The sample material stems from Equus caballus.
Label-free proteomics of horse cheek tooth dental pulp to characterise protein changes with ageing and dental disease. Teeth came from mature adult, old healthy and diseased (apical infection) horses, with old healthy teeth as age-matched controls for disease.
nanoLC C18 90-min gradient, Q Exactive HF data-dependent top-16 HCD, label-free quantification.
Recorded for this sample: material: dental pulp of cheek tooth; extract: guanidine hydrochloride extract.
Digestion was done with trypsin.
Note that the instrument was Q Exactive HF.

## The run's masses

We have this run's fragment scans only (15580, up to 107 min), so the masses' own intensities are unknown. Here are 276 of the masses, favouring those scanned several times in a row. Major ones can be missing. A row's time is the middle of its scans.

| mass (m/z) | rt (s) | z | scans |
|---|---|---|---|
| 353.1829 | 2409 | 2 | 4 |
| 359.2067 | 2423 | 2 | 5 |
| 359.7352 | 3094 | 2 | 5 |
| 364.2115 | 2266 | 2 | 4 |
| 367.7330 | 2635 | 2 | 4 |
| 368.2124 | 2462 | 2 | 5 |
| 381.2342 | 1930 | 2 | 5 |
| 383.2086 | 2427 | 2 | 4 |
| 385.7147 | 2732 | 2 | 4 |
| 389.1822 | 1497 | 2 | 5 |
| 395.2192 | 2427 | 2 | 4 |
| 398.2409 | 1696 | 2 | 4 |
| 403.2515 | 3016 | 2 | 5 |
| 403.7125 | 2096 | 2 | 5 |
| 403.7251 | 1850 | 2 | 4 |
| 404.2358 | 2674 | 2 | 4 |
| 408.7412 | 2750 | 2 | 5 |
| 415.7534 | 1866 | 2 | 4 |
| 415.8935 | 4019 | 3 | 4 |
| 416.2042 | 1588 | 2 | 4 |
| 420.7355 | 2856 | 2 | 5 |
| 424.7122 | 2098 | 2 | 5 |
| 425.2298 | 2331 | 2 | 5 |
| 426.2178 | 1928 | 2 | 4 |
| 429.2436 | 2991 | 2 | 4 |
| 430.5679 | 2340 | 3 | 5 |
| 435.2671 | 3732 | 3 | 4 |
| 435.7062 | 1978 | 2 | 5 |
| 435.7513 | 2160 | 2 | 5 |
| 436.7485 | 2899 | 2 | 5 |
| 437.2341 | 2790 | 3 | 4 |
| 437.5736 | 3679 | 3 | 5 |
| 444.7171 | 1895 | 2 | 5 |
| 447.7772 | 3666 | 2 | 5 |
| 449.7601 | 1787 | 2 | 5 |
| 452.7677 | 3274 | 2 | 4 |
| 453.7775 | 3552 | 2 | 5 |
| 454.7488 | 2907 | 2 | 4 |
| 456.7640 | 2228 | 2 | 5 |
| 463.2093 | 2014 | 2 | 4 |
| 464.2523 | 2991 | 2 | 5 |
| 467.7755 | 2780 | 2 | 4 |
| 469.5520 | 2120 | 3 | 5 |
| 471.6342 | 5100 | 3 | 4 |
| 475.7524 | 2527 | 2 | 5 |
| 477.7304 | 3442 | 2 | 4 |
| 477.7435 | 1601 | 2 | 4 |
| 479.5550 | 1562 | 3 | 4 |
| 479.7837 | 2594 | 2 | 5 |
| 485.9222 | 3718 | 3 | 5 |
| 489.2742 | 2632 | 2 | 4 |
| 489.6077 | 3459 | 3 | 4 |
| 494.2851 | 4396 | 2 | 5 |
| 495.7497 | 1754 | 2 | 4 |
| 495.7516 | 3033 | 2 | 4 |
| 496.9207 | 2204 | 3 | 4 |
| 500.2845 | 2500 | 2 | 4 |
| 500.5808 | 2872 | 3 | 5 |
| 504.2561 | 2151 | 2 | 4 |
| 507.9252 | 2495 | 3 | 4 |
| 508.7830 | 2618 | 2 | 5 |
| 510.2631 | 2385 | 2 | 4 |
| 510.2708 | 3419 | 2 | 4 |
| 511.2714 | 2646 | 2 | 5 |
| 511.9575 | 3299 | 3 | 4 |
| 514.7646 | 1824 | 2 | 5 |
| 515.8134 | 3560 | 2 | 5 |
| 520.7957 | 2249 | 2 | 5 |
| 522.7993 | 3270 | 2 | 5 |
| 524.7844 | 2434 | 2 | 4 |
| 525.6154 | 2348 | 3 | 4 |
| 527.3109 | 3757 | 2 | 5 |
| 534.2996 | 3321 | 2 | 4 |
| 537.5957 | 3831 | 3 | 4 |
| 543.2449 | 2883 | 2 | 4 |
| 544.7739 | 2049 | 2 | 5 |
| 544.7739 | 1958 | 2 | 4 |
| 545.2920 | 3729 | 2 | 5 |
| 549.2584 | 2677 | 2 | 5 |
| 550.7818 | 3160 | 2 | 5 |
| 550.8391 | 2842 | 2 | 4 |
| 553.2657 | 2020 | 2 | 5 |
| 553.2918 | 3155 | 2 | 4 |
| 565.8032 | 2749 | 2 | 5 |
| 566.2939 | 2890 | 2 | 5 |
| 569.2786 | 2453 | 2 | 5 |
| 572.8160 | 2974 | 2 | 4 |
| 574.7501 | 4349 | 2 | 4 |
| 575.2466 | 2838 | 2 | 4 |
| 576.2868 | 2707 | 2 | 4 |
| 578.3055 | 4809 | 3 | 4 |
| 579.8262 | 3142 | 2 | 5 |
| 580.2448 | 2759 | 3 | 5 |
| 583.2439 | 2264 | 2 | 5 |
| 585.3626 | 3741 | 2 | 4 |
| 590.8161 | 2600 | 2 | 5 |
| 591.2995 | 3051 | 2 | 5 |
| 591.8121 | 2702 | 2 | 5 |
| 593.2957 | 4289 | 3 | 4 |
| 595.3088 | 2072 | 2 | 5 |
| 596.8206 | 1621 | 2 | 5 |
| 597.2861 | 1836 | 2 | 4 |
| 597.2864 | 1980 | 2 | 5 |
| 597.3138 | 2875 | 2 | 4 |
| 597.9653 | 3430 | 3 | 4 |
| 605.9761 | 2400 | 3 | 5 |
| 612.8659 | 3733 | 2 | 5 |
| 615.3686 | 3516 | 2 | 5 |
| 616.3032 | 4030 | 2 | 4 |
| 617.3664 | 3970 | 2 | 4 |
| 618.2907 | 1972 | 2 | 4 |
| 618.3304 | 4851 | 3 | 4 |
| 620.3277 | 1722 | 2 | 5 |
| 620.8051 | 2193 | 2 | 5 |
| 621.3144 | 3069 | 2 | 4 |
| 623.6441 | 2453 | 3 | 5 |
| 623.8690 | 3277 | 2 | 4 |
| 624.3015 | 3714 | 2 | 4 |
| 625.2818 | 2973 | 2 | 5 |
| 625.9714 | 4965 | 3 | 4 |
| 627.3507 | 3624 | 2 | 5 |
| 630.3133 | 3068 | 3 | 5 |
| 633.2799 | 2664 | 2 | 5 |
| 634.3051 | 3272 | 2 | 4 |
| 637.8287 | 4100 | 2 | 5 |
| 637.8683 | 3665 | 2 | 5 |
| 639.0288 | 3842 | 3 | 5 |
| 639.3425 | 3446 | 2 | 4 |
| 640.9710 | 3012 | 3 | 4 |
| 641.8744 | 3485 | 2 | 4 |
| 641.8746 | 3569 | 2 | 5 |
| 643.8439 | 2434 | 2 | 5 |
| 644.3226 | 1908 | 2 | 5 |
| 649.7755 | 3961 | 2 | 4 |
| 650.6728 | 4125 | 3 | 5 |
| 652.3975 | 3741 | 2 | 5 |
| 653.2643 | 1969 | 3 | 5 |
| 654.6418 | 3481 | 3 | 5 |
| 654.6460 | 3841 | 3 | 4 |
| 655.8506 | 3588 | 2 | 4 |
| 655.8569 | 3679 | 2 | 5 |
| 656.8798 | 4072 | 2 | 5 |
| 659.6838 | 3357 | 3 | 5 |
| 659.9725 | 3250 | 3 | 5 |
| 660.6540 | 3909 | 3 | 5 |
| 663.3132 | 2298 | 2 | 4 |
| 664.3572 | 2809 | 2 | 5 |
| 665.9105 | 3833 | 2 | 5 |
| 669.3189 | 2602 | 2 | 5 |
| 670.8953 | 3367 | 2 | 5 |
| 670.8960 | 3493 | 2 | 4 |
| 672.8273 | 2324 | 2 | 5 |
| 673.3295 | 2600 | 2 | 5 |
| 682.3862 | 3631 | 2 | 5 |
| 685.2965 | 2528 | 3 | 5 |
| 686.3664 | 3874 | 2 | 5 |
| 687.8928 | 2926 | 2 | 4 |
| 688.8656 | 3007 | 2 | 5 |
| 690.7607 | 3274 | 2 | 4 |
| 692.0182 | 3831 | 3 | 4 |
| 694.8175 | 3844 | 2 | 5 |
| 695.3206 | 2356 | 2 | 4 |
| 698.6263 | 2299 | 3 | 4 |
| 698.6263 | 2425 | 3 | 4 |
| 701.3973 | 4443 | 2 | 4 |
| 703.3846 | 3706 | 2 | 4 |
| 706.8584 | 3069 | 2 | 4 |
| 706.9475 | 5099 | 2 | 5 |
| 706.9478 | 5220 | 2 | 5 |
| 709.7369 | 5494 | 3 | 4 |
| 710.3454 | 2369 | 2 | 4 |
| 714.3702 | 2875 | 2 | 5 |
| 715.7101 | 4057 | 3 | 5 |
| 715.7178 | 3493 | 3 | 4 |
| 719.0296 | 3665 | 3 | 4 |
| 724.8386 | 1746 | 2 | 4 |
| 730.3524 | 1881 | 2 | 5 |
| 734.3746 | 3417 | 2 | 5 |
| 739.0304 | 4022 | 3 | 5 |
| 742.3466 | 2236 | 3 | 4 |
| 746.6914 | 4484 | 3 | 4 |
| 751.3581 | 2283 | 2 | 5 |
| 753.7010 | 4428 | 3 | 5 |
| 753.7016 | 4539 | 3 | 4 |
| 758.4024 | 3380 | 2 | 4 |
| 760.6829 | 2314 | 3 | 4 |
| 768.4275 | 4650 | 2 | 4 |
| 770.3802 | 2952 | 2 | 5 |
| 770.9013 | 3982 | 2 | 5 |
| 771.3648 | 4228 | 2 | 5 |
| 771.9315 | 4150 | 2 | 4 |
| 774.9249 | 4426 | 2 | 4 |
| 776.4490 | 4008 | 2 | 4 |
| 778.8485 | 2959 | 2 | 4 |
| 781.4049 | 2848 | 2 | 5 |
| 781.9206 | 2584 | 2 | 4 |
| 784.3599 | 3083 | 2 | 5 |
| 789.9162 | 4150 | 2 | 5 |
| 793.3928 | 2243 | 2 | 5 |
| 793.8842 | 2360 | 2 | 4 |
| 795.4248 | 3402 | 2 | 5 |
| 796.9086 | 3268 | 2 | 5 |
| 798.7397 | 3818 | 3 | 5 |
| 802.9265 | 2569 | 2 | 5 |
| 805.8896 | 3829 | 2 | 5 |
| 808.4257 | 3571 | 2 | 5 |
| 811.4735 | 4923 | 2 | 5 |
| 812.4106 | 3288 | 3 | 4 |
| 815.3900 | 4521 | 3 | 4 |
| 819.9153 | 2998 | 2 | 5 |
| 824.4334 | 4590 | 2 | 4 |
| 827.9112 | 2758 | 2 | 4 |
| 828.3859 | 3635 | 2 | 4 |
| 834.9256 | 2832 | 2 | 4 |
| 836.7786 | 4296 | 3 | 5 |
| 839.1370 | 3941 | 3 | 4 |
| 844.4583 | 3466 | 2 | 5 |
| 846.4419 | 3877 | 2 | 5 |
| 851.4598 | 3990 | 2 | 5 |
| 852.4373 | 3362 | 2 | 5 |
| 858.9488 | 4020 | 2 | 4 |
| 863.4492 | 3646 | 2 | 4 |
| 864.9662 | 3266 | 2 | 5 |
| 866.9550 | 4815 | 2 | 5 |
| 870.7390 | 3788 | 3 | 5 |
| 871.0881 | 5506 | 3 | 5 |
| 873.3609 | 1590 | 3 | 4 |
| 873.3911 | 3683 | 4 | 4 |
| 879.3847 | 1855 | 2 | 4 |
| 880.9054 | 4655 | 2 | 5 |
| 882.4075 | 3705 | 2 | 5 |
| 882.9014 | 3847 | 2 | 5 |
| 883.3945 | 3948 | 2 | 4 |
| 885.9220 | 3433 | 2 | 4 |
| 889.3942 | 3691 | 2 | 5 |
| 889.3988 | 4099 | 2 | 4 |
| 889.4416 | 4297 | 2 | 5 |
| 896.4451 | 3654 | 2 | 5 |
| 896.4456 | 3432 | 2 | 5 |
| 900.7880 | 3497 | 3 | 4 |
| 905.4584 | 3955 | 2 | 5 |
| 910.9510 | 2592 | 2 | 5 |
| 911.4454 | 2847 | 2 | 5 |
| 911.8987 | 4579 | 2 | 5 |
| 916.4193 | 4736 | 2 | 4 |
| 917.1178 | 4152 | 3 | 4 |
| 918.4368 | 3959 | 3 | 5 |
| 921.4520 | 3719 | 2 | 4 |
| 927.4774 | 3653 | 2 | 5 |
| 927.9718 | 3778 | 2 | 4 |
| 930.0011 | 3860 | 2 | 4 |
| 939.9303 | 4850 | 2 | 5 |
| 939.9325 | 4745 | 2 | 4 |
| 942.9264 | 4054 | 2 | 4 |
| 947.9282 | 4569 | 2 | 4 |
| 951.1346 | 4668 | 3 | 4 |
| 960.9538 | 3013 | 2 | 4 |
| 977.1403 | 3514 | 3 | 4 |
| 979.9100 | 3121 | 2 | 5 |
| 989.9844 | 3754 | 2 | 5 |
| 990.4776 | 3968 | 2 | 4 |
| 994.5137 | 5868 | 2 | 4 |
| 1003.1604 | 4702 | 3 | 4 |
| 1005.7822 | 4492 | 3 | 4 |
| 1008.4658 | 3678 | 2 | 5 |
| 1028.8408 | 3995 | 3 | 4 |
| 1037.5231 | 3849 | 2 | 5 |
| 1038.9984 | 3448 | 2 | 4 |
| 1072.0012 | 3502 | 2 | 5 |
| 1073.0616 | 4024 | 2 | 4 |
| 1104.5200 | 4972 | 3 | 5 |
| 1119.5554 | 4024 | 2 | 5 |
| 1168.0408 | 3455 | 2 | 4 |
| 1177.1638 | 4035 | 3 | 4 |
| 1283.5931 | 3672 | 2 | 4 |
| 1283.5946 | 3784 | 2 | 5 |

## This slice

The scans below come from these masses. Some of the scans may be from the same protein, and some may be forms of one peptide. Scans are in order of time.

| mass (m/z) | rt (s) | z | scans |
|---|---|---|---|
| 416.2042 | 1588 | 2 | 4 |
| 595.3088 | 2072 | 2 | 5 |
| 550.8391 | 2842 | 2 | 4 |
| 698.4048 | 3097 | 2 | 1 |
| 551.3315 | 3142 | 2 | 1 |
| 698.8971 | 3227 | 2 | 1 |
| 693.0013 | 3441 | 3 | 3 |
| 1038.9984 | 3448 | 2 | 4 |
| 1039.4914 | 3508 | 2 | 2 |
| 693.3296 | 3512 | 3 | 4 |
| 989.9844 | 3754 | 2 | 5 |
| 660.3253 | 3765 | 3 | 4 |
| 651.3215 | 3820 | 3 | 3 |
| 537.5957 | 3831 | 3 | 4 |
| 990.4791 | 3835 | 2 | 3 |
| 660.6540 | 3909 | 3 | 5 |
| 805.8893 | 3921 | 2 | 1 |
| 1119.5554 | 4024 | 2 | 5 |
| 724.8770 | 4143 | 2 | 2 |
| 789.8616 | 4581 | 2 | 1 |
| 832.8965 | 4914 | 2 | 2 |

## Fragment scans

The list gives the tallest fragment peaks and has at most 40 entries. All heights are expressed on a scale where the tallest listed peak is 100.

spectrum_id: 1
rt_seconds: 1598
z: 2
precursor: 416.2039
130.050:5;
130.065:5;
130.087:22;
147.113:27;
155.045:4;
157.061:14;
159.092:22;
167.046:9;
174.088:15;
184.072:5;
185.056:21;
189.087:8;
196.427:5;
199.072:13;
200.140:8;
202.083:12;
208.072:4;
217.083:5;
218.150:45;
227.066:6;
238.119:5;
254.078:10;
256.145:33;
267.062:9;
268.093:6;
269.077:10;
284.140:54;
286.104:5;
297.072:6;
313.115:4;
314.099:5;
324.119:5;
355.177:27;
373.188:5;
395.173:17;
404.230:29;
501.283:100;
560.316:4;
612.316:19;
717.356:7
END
Sequence: NSEPWAK (99%)
Source protein: Lactotransferrin (LTF, O77811)
Identified fragments:
- 501.283: y(4)
- 284.140: internal PW
- 218.150: y(2)
- 256.145: internal PW-CO
- 404.230: y(3)
- 147.113: y(1)
- 355.177: internal PWA
- 130.087: y(1)-NH3
- 159.092: Imm-W
- 185.056: b(2)-NH3
- 612.316: y(5)-H2O
- 174.088: a(2)
- 199.072: internal SE-H2O
- 202.083: b(2)
- 189.087: internal SE-CO
- 200.140: y(2)-H2O
- 717.356: y(6)
- 314.099: b(3)-NH3
- 184.072: b(2)-H2O
- 217.083: internal SE
- 313.115: b(3)-H2O

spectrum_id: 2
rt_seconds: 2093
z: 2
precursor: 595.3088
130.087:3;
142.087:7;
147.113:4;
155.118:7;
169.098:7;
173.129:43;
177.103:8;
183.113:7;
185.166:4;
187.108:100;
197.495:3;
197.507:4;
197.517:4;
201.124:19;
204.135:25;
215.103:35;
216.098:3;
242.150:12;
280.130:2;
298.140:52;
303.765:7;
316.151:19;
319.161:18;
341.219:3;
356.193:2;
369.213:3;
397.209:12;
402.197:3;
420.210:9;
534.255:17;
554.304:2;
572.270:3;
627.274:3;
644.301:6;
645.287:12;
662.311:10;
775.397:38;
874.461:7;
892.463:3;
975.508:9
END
Sequence: DVTVLQNTDGK (99%)
Source protein: Lactotransferrin (LTF, O77811)
Identified fragments:
- 187.108: a(2)
- 298.140: b(3)-H2O
- 173.129: internal VT-CO
- 775.397: y(7)
- 215.103: b(2)
- 204.135: y(2)
- 201.124: internal VT
- 316.151: b(3)
- 319.161: y(3)
- 534.255: y(5)
- 397.209: b(4)-H2O
- 242.150: internal LQ
- 645.287: y(6)-NH3
- 662.311: y(6)
- 420.210: y(4)
- 975.508: y(9)
- 183.113: internal VT-H2O
- 874.461: y(8)
- 644.301: y(6)-H2O
- 147.113: y(1)
- 402.197: y(4)-H2O
- 341.219: internal VLQ
- 130.087: y(1)-NH3
- 216.098: internal NT
- 356.193: internal LQN

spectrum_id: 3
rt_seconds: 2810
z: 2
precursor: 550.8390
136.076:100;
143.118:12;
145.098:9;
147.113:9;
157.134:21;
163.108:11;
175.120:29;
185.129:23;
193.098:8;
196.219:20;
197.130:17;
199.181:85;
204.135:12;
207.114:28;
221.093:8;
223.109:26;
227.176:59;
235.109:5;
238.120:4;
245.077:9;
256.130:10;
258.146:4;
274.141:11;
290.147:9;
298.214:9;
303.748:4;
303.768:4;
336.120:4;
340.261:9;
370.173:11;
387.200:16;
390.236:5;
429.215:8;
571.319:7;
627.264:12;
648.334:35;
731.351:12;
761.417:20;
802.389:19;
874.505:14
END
Sequence: ILIIGNSSVGK (45%); LLLIGNSSVGK (45%); LLIIGNSSVGK (10%)
The I/L forms fit the peaks equally well.
Source protein: Ras-related protein Rab-3 (RAB3A, A0A9L0TTR1)
Identified fragments (top candidate):
- 199.181: a(2)
- 227.176: b(2)
- 648.334: y(7)
- 761.417: y(8)
- 874.505: y(9)
- 204.135: y(2)
- 274.141: internal SSV
- 256.130: internal SSV-H2O
- 147.113: y(1)
- 340.261: b(3)
- 390.236: y(4)

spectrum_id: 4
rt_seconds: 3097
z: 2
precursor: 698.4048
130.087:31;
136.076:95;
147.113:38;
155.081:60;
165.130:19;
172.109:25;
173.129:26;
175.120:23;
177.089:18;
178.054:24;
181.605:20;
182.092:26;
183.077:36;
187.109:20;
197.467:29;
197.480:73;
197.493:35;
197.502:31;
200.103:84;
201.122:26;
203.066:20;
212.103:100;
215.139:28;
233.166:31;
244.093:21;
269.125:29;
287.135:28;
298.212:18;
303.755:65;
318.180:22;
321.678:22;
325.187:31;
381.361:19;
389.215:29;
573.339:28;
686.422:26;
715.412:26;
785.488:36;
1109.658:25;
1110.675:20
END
Sequence: QASPNIVIALAGNK (99%)
Source protein: a variant or close relative of small monomeric GTPase (RAB5B, A0A5F5Q1S9)
Identified fragments:
- 200.103: b(2)
- 147.113: y(1)
- 785.488: y(8)
- 183.077: b(2)-NH3
- 325.187: internal PNI
- 130.087: y(1)-NH3
- 269.125: b(3)-H2O
- 389.215: y(4)
- 573.339: y(6)
- 287.135: b(3)
- 686.422: y(7)
- 182.092: b(2)-H2O
- 1109.658: y(11)
- 172.109: a(2)
- 318.180: y(3)
- 298.212: internal IAL

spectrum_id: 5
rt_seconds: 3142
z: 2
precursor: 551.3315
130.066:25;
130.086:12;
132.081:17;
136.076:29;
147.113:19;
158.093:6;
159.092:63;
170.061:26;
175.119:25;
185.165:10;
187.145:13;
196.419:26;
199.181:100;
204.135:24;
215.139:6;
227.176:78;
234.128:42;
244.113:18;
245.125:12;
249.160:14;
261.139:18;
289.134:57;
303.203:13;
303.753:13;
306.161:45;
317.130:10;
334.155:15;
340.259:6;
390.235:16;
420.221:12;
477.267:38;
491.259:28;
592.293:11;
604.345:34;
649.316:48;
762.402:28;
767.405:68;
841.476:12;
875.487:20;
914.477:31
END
Sequence: ILIIGN[Deamidated]SSVGK (30%); LLLIGN[Deamidated]SSVGK (30%); LLIIGN[Deamidated]SSVGK (30%)
The I/L forms fit the peaks equally well.
Source protein: Ras-related protein Rab-3 (RAB3A, A0A9L0TTR1)
Identified fragments (top candidate):
- 199.181: a(2)
- 227.176: b(2)
- 649.316: y(7)
- 477.267: y(5)
- 762.402: y(8)
- 204.135: y(2)
- 875.487: y(9)
- 147.113: y(1)
- 390.235: y(4)
- 303.203: y(3)
- 130.086: y(1)-NH3
- 592.293: y(6)
- 340.259: b(3)

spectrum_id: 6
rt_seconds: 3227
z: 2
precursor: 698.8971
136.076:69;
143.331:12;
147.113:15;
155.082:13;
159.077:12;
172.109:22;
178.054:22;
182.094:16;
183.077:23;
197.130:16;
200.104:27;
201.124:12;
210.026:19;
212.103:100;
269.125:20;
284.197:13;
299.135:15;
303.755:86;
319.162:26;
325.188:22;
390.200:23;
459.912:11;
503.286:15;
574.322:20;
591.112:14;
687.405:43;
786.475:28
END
Relative to scan 4, this peptide measures about 0.98 Da heavier. Recurring here: scan 4's b(2) and y(1). Shifted by that mass: that scan's y(3) to 319.162, y(4) to 390.200, y(6) to 574.322, y(7) to 687.405, y(8) to 786.475.
Sequence: QASPNIVIALAGN[Deamidated]K (98%)
Source protein: a variant or close relative of small monomeric GTPase (RAB5B, A0A5F5Q1S9)
Identified fragments:
- 687.405: y(7)
- 786.475: y(8)
- 200.104: b(2)
- 319.162: y(3)
- 390.200: y(4)
- 183.077: b(2)-NH3
- 172.109: a(2)
- 325.188: internal PNI
- 269.125: b(3)-H2O
- 574.322: y(6)
- 182.094: b(2)-H2O
- 503.286: y(5)
- 147.113: y(1)
- 299.135: internal SPN
- 284.197: internal VIA

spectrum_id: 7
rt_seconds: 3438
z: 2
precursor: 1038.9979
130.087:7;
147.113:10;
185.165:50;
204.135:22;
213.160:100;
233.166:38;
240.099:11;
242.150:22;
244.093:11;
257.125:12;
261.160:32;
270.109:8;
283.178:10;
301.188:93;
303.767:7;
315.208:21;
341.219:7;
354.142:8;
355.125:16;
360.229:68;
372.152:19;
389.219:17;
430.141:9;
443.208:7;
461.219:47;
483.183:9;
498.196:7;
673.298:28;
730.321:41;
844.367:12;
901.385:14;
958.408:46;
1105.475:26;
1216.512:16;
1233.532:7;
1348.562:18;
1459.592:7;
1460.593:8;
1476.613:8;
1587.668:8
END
Sequence: VLFLQQDQFGGNGPDC[Carbamidomethyl]PGK (99%)
Source protein: Lactotransferrin (LTF, O77811)
Identified fragments:
- 213.160: b(2)
- 301.188: y(3)
- 360.229: b(3)
- 185.165: a(2)
- 461.219: y(4)
- 958.408: y(10)
- 730.321: y(7)
- 233.166: internal LF-CO
- 261.160: internal LF
- 673.298: y(6)
- 1105.475: y(11)
- 242.150: internal LQ
- 204.135: y(2)
- 372.152: internal QQD
- 1348.562: y(13)
- 389.219: internal FLQ
- 1216.512: y(12)-NH3
- 901.385: y(9)
- 257.125: internal QQ
- 844.367: y(8)
- 244.093: internal QD
- 283.178: y(3)-H2O
- 147.113: y(1)
- 430.141: internal GPDC[Carbamidomethyl]
- 1476.613: y(14)
- 1460.593: y(14)-NH3 M+1
- 270.109: internal GPD
- 1233.532: y(12)
- 443.208: y(4)-H2O
- 1459.592: y(14)-NH3
- 130.087: y(1)-NH3

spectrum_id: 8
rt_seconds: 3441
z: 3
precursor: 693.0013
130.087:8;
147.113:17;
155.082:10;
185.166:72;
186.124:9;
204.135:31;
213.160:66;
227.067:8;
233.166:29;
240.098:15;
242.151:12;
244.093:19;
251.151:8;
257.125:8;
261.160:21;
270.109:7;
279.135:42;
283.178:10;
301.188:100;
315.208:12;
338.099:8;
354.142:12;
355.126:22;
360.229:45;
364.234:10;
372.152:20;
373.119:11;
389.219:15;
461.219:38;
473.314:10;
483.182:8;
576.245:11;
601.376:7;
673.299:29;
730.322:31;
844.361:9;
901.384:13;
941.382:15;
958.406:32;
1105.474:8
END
Same neutral mass as scan 7, in a different charge state and at about the same time. Shared peaks include that scan's y(3), y(4), y(6), y(7), y(8), y(9), y(10) and y(11).
Sequence: VLFLQQDQFGGNGPDC[Carbamidomethyl]PGK (99%)
Source protein: Lactotransferrin (LTF, O77811)
Identified fragments:
- 301.188: y(3)
- 185.166: a(2)
- 213.160: b(2)
- 360.229: b(3)
- 461.219: y(4)
- 958.406: y(10)
- 730.322: y(7)
- 204.135: y(2)
- 673.299: y(6)
- 233.166: internal LF-CO
- 261.160: internal LF
- 372.152: internal QQD
- 244.093: internal QD
- 147.113: y(1)
- 941.382: y(10)-NH3
- 389.219: internal FLQ
- 901.384: y(9)
- 242.151: internal LQ
- 373.119: internal PDC[Carbamidomethyl]
- 576.245: y(5)
- 473.314: b(4)
- 283.178: y(3)-H2O
- 155.082: internal GP
- 844.361: y(8)
- 186.124: y(2)-H2O
- 130.087: y(1)-NH3
- 257.125: internal QQ
- 1105.474: y(11)
- 270.109: internal GPD
- 601.376: b(5)

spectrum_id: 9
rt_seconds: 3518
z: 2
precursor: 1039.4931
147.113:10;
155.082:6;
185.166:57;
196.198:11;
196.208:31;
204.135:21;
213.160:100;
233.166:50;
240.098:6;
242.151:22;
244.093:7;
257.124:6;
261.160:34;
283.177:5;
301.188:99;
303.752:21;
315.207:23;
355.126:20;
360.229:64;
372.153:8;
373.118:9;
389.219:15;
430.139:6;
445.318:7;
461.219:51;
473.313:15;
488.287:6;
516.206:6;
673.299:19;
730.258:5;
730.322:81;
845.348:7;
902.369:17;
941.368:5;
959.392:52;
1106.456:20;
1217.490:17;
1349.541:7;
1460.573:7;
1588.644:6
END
Relative to scan 8, this peptide measures about 0.99 Da heavier. Shared peaks include scan 8's b(3), b(4), y(1), y(2), y(3), y(4), y(6) and y(7). Moved by the same mass: scan 8's y(8) to 845.348, y(9) to 902.369, y(10) to 959.392, y(11) to 1106.456.
Sequence: VLFLQQDQFGGN[Deamidated]GPDC[Carbamidomethyl]PGK (99%)
Source protein: Lactotransferrin (LTF, O77811)
Identified fragments:
- 213.160: b(2)
- 301.188: y(3)
- 730.322: y(7)
- 360.229: b(3)
- 185.166: a(2)
- 959.392: y(10)
- 461.219: y(4)
- 233.166: internal LF-CO
- 261.160: internal LF
- 242.151: internal LQ
- 204.135: y(2)
- 1106.456: y(11)
- 673.299: y(6)
- 1217.490: y(12)-NH3
- 902.369: y(9)
- 473.313: b(4)
- 389.219: internal FLQ
- 147.113: y(1)
- 373.118: internal PDC[Carbamidomethyl]
- 372.153: internal QQD
- 845.348: y(8)
- 1460.573: y(14)-NH3
- 244.093: internal QD
- 1349.541: y(13)
- 445.318: a(4)
- 1588.644: y(15)-NH3
- 257.124: internal QQ
- 155.082: internal GP
- 430.139: internal GPDC[Carbamidomethyl]
- 283.177: y(3)-H2O

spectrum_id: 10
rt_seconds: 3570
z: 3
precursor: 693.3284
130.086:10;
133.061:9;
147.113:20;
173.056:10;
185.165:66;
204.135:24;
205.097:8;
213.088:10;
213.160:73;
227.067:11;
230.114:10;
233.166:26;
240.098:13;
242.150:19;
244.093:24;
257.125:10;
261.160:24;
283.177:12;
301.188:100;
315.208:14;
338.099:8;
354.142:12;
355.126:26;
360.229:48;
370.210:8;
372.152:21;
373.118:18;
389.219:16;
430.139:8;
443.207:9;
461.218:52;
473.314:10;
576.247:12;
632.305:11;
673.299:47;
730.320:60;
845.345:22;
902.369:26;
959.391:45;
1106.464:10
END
Same neutral mass as scan 9, in a different charge state. The peaks in common include that scan's y(3), y(4), y(6), y(7), y(8), y(9), y(10) and y(11).
Sequence: VLFLQQDQFGGN[Deamidated]GPDC[Carbamidomethyl]PGK (99%)
Source protein: Lactotransferrin (LTF, O77811)
Identified fragments:
- 301.188: y(3)
- 213.160: b(2)
- 185.165: a(2)
- 730.320: y(7)
- 461.218: y(4)
- 360.229: b(3)
- 673.299: y(6)
- 959.391: y(10)
- 902.369: y(9)
- 233.166: internal LF-CO
- 261.160: internal LF
- 204.135: y(2)
- 244.093: internal QD
- 845.345: y(8)
- 372.152: internal QQD
- 147.113: y(1)
- 242.150: internal LQ
- 373.118: internal PDC[Carbamidomethyl]
- 389.219: internal FLQ
- 576.247: y(5)
- 283.177: y(3)-H2O
- 473.314: b(4)
- 130.086: y(1)-NH3
- 1106.464: y(11)
- 213.088: internal PD
- 257.125: internal QQ
- 173.056: internal GN[Deamidated]
- 443.207: y(4)-H2O
- 205.097: internal FG
- 430.139: internal GPDC[Carbamidomethyl]
- 370.210: internal LQQ

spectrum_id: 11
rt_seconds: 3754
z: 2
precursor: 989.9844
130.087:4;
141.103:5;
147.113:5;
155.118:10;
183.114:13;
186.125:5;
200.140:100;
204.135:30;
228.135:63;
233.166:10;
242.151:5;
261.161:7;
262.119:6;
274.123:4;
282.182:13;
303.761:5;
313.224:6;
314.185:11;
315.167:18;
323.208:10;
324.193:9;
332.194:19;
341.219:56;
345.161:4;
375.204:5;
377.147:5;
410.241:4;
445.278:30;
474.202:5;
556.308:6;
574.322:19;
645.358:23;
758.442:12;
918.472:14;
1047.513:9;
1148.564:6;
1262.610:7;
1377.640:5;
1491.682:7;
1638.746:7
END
Sequence: NLLFNDNTEC[Carbamidomethyl]LAELQGK (99%)
Source protein: Lactotransferrin (LTF, O77811)
Identified fragments:
- 200.140: a(2)
- 228.135: b(2)
- 341.219: b(3)
- 204.135: y(2)
- 445.278: y(4)
- 645.358: y(6)
- 574.322: y(5)
- 332.194: y(3)
- 315.167: y(3)-NH3
- 918.472: y(8)
- 758.442: y(7)
- 314.185: y(3)-H2O
- 233.166: internal LF-CO
- 323.208: b(3)-H2O
- 1047.513: y(9)
- 324.193: b(3)-NH3
- 261.161: internal LF
- 1638.746: y(14)
- 1491.682: y(13)
- 1262.610: y(11)
- 262.119: internal FN
- 556.308: y(5)-H2O
- 1148.564: y(10)
- 313.224: a(3)
- 1377.640: y(12)
- 242.151: internal LQ
- 375.204: internal LFN
- 186.125: y(2)-H2O
- 147.113: y(1)
- 474.202: internal EC[Carbamidomethyl]LA
- 377.147: internal FND
- 345.161: internal C[Carbamidomethyl]LA
- 274.123: internal C[Carbamidomethyl]L
- 130.087: y(1)-NH3

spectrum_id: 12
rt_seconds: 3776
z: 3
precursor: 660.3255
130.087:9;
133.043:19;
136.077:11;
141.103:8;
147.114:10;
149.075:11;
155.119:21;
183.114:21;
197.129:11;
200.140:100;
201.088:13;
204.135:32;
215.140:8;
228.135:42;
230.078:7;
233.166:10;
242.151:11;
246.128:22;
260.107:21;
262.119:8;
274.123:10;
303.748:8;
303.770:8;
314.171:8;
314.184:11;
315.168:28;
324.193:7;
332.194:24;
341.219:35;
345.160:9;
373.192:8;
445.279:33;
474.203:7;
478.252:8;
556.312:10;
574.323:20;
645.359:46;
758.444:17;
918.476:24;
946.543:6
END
The same neutral mass as scan 11, at another charge and at about the same time. Shared peaks include that scan's y(1), y(2), y(3), y(4), y(5), y(6), y(7) and y(8).
Sequence: NLLFNDNTEC[Carbamidomethyl]LAELQGK (99%)
Source protein: Lactotransferrin (LTF, O77811)
Identified fragments:
- 200.140: a(2)
- 645.359: y(6)
- 228.135: b(2)
- 341.219: b(3)
- 445.279: y(4)
- 204.135: y(2)
- 315.168: y(3)-NH3
- 332.194: y(3)
- 918.476: y(8)
- 246.128: internal C[Carbamidomethyl]L-CO
- 574.323: y(5)
- 133.043: Imm-C(cam)
- 758.444: y(7)
- 201.088: internal AE
- 314.184: y(3)-H2O
- 242.151: internal LQ
- 274.123: internal C[Carbamidomethyl]L
- 147.114: y(1)
- 556.312: y(5)-H2O
- 130.087: y(1)-NH3
- 345.160: internal C[Carbamidomethyl]LA
- 314.171: internal LAE
- 262.119: internal FN
- 230.078: internal ND
- 474.203: internal EC[Carbamidomethyl]LA
- 324.193: b(3)-NH3

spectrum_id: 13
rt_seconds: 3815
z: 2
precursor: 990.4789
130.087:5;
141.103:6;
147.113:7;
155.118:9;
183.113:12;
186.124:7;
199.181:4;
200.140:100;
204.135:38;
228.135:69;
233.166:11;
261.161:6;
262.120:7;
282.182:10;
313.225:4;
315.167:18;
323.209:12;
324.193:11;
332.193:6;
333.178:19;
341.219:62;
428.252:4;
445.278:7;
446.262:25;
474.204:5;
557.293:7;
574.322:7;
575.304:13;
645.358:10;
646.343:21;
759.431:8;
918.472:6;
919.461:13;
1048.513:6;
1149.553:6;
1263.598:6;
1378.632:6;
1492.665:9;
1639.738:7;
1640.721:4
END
Against scan 12, the neutral mass is about 0.99 Da heavier. Shared peaks include scan 12's b(2), b(3), y(1) and y(2). Moved by the same mass: scan 12's y(3) to 333.178, y(4) to 446.262, y(5) to 575.304, y(6) to 646.343, y(7) to 759.431.
Sequence: NLLFNDNTEC[Carbamidomethyl]LAELQ[Deamidated]GK (98%)
Source protein: Lactotransferrin (LTF, O77811)
Identified fragments:
- 200.140: a(2)
- 228.135: b(2)
- 341.219: b(3)
- 204.135: y(2)
- 446.262: y(4)
- 646.343: y(6)
- 333.178: y(3)
- 315.167: y(3)-H2O
- 919.461: y(8)
- 575.304: y(5)
- 323.209: b(3)-H2O
- 233.166: internal LF-CO
- 324.193: b(3)-NH3
- 1492.665: y(13)
- 759.431: y(7)
- 1639.738: y(14)
- 557.293: y(5)-H2O
- 262.120: internal FN
- 186.124: y(2)-H2O
- 147.113: y(1)
- 1263.598: y(11)
- 1149.553: y(10)
- 1378.632: y(12)
- 261.161: internal LF
- 130.087: y(1)-NH3
- 474.204: internal EC[Carbamidomethyl]LA
- 313.225: a(3)
- 428.252: y(4)-H2O

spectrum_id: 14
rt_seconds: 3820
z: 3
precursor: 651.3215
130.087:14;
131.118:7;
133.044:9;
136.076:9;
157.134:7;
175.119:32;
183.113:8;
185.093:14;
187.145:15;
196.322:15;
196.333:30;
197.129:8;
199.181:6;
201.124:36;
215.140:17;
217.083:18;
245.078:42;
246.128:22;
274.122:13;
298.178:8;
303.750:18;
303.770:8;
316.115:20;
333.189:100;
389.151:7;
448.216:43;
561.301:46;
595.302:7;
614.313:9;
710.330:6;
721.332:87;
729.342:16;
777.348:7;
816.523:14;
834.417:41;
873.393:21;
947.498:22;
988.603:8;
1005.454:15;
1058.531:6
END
Sequence: DLKQEDFELLC[Carbamidomethyl]LDGTR (99%)
Source protein: Lactotransferrin (LTF, O77811)
Identified fragments:
- 333.189: y(3)
- 721.332: y(6)
- 561.301: y(5)
- 448.216: y(4)
- 245.078: internal ED
- 834.417: y(7)
- 201.124: a(2)
- 175.119: y(1)
- 947.498: y(8)
- 246.128: internal LC[Carbamidomethyl]-CO
- 217.083: internal ED-CO
- 729.342: b(6)
- 1005.454: b(8)
- 274.122: internal LC[Carbamidomethyl]
- 614.313: b(5)
- 133.044: Imm-C(cam)
- 389.151: internal C[Carbamidomethyl]LD
- 1058.531: y(9)-H2O

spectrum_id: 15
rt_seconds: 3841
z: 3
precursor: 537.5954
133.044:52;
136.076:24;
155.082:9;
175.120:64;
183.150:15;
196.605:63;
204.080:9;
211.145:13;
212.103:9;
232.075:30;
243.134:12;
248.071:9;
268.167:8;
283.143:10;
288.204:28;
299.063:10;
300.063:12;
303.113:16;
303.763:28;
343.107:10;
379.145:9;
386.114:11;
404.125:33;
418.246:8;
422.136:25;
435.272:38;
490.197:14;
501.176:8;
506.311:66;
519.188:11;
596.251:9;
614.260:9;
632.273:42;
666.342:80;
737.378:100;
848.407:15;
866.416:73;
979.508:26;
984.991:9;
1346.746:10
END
Sequence: C[Carbamidomethyl]SSSPLLEAC[Carbamidomethyl]AFLR (99%)
Source protein: Lactotransferrin (LTF, O77811)
Identified fragments:
- 737.378: y(6)
- 666.342: y(5)
- 866.416: y(7)
- 506.311: y(4)
- 175.120: y(1)
- 133.044: a(1)
- 632.273: b(6)
- 435.272: y(3)
- 404.125: b(4)-H2O
- 232.075: internal AC[Carbamidomethyl]
- 288.204: y(2)
- 979.508: y(8)
- 422.136: b(4)
- 303.113: internal AC[Carbamidomethyl]A
- 848.407: y(7)-H2O
- 183.150: internal PL-CO
- 211.145: internal PL
- 243.134: internal LE
- 519.188: b(5)
- 379.145: internal C[Carbamidomethyl]AF
- 248.071: b(2)
- 614.260: b(6)-H2O
- 204.080: internal AC[Carbamidomethyl]-CO
- 501.176: b(5)-H2O
- 418.246: y(3)-NH3

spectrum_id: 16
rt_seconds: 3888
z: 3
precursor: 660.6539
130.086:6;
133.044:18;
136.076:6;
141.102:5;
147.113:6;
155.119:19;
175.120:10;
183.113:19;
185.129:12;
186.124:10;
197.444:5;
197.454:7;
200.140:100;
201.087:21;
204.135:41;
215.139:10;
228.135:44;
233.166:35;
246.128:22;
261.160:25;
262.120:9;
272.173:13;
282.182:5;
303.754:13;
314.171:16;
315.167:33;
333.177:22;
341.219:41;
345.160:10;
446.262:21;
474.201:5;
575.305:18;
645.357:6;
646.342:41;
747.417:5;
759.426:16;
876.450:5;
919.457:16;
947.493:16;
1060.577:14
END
Same neutral mass as scan 13, in a different charge state. The peaks in common include that scan's y(1), y(2), y(3), y(4), y(5), y(6), y(7) and y(8).
Sequence: NLLFNDNTEC[Carbamidomethyl]LAELQ[Deamidated]GK (99%)
Source protein: Lactotransferrin (LTF, O77811)
Identified fragments:
- 200.140: a(2)
- 228.135: b(2)
- 646.342: y(6)
- 341.219: b(3)
- 204.135: y(2)
- 233.166: internal LF-CO
- 315.167: y(3)-H2O
- 261.160: internal LF
- 333.177: y(3)
- 201.087: internal AE
- 446.262: y(4)
- 133.044: Imm-C(cam)
- 575.305: y(5)
- 919.457: y(8)
- 759.426: y(7)
- 314.171: internal LAE
- 185.129: internal LA
- 186.124: y(2)-H2O
- 345.160: internal C[Carbamidomethyl]LA
- 262.120: internal FN
- 130.086: y(1)-NH3
- 147.113: y(1)
- 474.201: internal EC[Carbamidomethyl]LA

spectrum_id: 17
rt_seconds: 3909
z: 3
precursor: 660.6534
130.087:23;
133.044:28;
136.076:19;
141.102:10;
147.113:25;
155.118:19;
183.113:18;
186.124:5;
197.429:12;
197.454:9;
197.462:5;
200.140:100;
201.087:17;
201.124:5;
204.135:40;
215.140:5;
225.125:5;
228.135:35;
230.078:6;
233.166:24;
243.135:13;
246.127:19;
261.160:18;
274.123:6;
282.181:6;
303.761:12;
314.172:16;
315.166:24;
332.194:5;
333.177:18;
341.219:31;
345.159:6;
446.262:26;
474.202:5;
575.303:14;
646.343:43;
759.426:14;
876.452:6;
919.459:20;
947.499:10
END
Same precursor as scan 16 and at about the same time. The peaks in common include that scan's y(1), y(2), y(3), y(4), y(5), y(6), y(7) and y(8).
Sequence: NLLFNDNTEC[Carbamidomethyl]LAELQ[Deamidated]GK (98%)
Source protein: Lactotransferrin (LTF, O77811)
Identified fragments:
- 200.140: a(2)
- 646.343: y(6)
- 204.135: y(2)
- 228.135: b(2)
- 341.219: b(3)
- 133.044: Imm-C(cam)
- 446.262: y(4)
- 147.113: y(1)
- 233.166: internal LF-CO
- 315.166: y(3)-H2O
- 130.087: y(1)-NH3
- 919.459: y(8)
- 246.127: internal C[Carbamidomethyl]L-CO
- 261.160: internal LF
- 333.177: y(3)
- 201.087: internal AE
- 314.172: internal LAE
- 575.303: y(5)
- 759.426: y(7)
- 243.135: internal EL
- 230.078: internal ND
- 345.159: internal C[Carbamidomethyl]LA
- 274.123: internal C[Carbamidomethyl]L
- 215.140: internal EL-CO
- 474.202: internal EC[Carbamidomethyl]LA
- 186.124: y(2)-H2O
- 225.125: internal EL-H2O

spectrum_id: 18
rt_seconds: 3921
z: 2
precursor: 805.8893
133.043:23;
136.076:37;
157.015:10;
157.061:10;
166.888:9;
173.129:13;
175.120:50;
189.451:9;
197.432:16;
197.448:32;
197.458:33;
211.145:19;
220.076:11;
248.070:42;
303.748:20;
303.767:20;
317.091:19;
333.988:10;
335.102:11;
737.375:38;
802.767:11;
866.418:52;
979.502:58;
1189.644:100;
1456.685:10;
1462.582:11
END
Same neutral mass as scan 15, in a different charge state. Recurring here: that scan's b(2), y(1), y(6), y(7) and y(8).
Sequence: C[Carbamidomethyl]SSSPLLEAC[Carbamidomethyl]AFLR (99%)
Source protein: Lactotransferrin (LTF, O77811)
Identified fragments:
- 1189.644: y(10)
- 979.502: y(8)
- 866.418: y(7)
- 175.120: y(1)
- 248.070: b(2)
- 737.375: y(6)
- 133.043: a(1)
- 317.091: b(3)-H2O
- 211.145: internal PL
- 220.076: a(2)
- 335.102: b(3)

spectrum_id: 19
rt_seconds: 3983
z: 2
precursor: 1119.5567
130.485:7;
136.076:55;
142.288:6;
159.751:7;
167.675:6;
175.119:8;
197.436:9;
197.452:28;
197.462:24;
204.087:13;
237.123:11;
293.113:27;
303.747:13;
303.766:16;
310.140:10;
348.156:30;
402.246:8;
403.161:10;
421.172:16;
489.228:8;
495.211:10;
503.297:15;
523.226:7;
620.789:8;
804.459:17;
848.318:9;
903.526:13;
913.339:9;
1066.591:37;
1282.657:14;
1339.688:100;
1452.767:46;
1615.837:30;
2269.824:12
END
Sequence: TTYEQYLGSEYVTSITNLR (99%)
Source protein: Lactotransferrin (LTF, O77811)
Identified fragments:
- 1339.688: y(12)
- 136.076: Imm-Y
- 1452.767: y(13)
- 1066.591: y(9)
- 348.156: b(3)-H2O
- 1615.837: y(14)
- 293.113: internal YE
- 804.459: y(7)
- 421.172: internal YEQ
- 503.297: y(4)
- 1282.657: y(11)
- 903.526: y(8)
- 403.161: internal YEQ-H2O
- 495.211: b(4)
- 402.246: y(3)
- 175.119: y(1)

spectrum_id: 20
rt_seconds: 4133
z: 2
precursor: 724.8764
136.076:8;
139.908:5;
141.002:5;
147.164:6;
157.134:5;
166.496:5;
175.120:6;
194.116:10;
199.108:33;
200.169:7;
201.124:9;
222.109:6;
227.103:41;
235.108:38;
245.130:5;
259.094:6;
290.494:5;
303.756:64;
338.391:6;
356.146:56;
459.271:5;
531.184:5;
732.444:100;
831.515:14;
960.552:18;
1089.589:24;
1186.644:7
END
Sequence: DFPEEVPFVITR (99%)
Source protein: GEM interacting protein (GMIP, A0A3Q2I1F5)
Identified fragments:
- 732.444: y(6)
- 356.146: internal PEE
- 227.103: internal PE
- 235.108: a(2)
- 199.108: internal PE-CO
- 1089.589: y(9)
- 960.552: y(8)
- 831.515: y(7)
- 1186.644: y(10)
- 175.120: y(1)
- 259.094: internal EE
- 245.130: internal FP

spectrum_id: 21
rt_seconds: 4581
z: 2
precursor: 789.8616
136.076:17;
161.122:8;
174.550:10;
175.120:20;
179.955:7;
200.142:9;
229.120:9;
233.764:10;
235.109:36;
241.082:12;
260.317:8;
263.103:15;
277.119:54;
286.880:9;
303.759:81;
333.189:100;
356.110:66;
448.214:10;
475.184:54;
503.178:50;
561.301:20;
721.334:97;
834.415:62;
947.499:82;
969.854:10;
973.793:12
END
Compared with scan 14, the neutral mass is about 373.23 Da lighter. Shared peaks include that scan's y(1), y(3), y(4), y(5), y(6), y(7) and y(8). Shifted by that mass: that scan's b(5) to 241.082 (b(2) here), b(6) to 356.110 (b(3) here).
Sequence: [Gln->pyro-Glu]-QEDFELLC[Carbamidomethyl]LDGTR (99%)
Source protein: Lactotransferrin (LTF, O77811)
Identified fragments:
- 333.189: y(3)
- 721.334: y(6)
- 947.499: y(8)
- 356.110: b(3)
- 834.415: y(7)
- 277.119: internal FE
- 475.184: a(4)
- 503.178: b(4)
- 235.109: internal DF-CO
- 561.301: y(5)
- 175.120: y(1)
- 263.103: internal DF
- 241.082: b(2)
- 448.214: y(4)
- 229.120: internal LD

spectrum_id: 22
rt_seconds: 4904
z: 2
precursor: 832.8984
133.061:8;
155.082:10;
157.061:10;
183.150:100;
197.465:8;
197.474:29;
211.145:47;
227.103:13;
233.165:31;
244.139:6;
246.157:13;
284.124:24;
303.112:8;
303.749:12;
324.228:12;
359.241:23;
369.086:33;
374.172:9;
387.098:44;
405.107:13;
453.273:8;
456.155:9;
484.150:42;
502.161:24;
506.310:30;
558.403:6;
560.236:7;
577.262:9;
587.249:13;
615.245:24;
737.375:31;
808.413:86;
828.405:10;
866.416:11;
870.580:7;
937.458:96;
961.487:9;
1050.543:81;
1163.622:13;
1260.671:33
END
Sequence: C[Pyro-carbamidomethyl]SSSPLLEAC[Carbamidomethyl]AFLRA (70%); other (30%)
Source protein: Lactotransferrin (LTF, O77811), if the peptide is right
Identified fragments:
- 183.150: internal PL-CO
- 937.458: y(8)
- 808.413: y(7)
- 1050.543: y(9)
- 211.145: internal PL
- 387.098: b(4)-H2O
- 484.150: b(5)-H2O
- 1260.671: y(11)
- 737.375: y(6)
- 506.310: y(4)
- 615.245: b(6)
- 502.161: b(5)
- 359.241: y(3)
- 246.157: y(2)
- 1163.622: y(10)
- 405.107: b(4)
- 587.249: a(6)
- 324.228: internal PLL
- 303.112: internal AC[Carbamidomethyl]A
- 453.273: internal PLLE

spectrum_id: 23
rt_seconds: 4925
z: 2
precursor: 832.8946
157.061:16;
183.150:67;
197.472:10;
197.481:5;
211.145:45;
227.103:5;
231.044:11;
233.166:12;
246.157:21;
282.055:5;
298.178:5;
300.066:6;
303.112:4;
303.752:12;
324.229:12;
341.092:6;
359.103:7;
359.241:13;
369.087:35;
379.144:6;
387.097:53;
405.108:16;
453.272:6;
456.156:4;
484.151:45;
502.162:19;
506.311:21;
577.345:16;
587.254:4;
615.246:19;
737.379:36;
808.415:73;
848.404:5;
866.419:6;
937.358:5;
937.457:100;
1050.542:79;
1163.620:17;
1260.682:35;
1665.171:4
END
Sequence: C[Pyro-carbamidomethyl]SSSPLLEAC[Carbamidomethyl]AFLRA (75%); other (25%)
Source protein: Lactotransferrin (LTF, O77811), if the peptide is right
Identified fragments:
- 937.457: y(8)
- 1050.542: y(9)
- 808.415: y(7)
- 183.150: internal PL-CO
- 387.097: b(4)-H2O
- 484.151: b(5)-H2O
- 211.145: internal PL
- 737.379: y(6)
- 1260.682: y(11)
- 246.157: y(2)
- 506.311: y(4)
- 502.162: b(5)
- 615.246: b(6)
- 1163.620: y(10)
- 577.345: y(5)
- 405.108: b(4)
- 359.241: y(3)
- 324.229: internal PLL
- 231.044: b(2)
- 300.066: b(3)-H2O
- 379.144: internal C[Carbamidomethyl]AF
- 453.272: internal PLLE
- 298.178: internal SPL
- 587.254: a(6)
- 303.112: internal AC[Carbamidomethyl]A

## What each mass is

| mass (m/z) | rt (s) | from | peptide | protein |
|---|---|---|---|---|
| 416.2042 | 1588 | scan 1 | NSEPWAK | LTF |
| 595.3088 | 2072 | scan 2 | DVTVLQNTDGK | LTF |
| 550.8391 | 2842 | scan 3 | ILIIGNSSVGK (I or L uncertain) | RAB3A |
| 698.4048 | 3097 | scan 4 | QASPNIVIALAGNK | a variant or close relative of RAB5B |
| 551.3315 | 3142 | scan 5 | ILIIGN[Deamidated]SSVGK (I or L uncertain) | RAB3A |
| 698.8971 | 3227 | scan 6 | QASPNIVIALAGN[Deamidated]K | a variant or close relative of RAB5B |
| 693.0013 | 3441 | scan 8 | VLFLQQDQFGGNGPDC[Carbamidomethyl]PGK | LTF |
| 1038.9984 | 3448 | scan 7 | VLFLQQDQFGGNGPDC[Carbamidomethyl]PGK | LTF |
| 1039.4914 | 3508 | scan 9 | VLFLQQDQFGGN[Deamidated]GPDC[Carbamidomethyl]PGK | LTF |
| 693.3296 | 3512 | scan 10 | VLFLQQDQFGGN[Deamidated]GPDC[Carbamidomethyl]PGK | LTF |
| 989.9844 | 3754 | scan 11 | NLLFNDNTEC[Carbamidomethyl]LAELQGK | LTF |
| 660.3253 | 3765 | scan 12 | NLLFNDNTEC[Carbamidomethyl]LAELQGK | LTF |
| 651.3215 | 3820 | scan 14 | DLKQEDFELLC[Carbamidomethyl]LDGTR | LTF |
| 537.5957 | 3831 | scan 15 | C[Carbamidomethyl]SSSPLLEAC[Carbamidomethyl]AFLR | LTF |
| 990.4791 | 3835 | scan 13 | NLLFNDNTEC[Carbamidomethyl]LAELQ[Deamidated]GK | LTF |
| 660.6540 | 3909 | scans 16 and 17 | NLLFNDNTEC[Carbamidomethyl]LAELQ[Deamidated]GK | LTF |
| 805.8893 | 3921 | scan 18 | C[Carbamidomethyl]SSSPLLEAC[Carbamidomethyl]AFLR | LTF |
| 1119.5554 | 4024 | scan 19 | TTYEQYLGSEYVTSITNLR | LTF |
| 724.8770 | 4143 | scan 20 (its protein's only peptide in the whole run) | DFPEEVPFVITR | GMIP (rests on one peptide) |
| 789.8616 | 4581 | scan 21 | [Gln->pyro-Glu]-QEDFELLC[Carbamidomethyl]LDGTR | LTF |
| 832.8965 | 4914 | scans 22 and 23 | C[Pyro-carbamidomethyl]SSSPLLEAC[Carbamidomethyl]AFLRA (uncertain) | LTF, if the peptide is right |

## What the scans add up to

- Scans 1, 2, 7, 8, 9, 10, 11, 12, 13, 14, 15, 16, 17, 18, 19 and 21: 8 peptides of Lactotransferrin (LTF, O77811). These scans cover residues 551-584, 616-634, 644-679 and 681-694 of its 695 residues. Scans 22 and 23 may belong here too.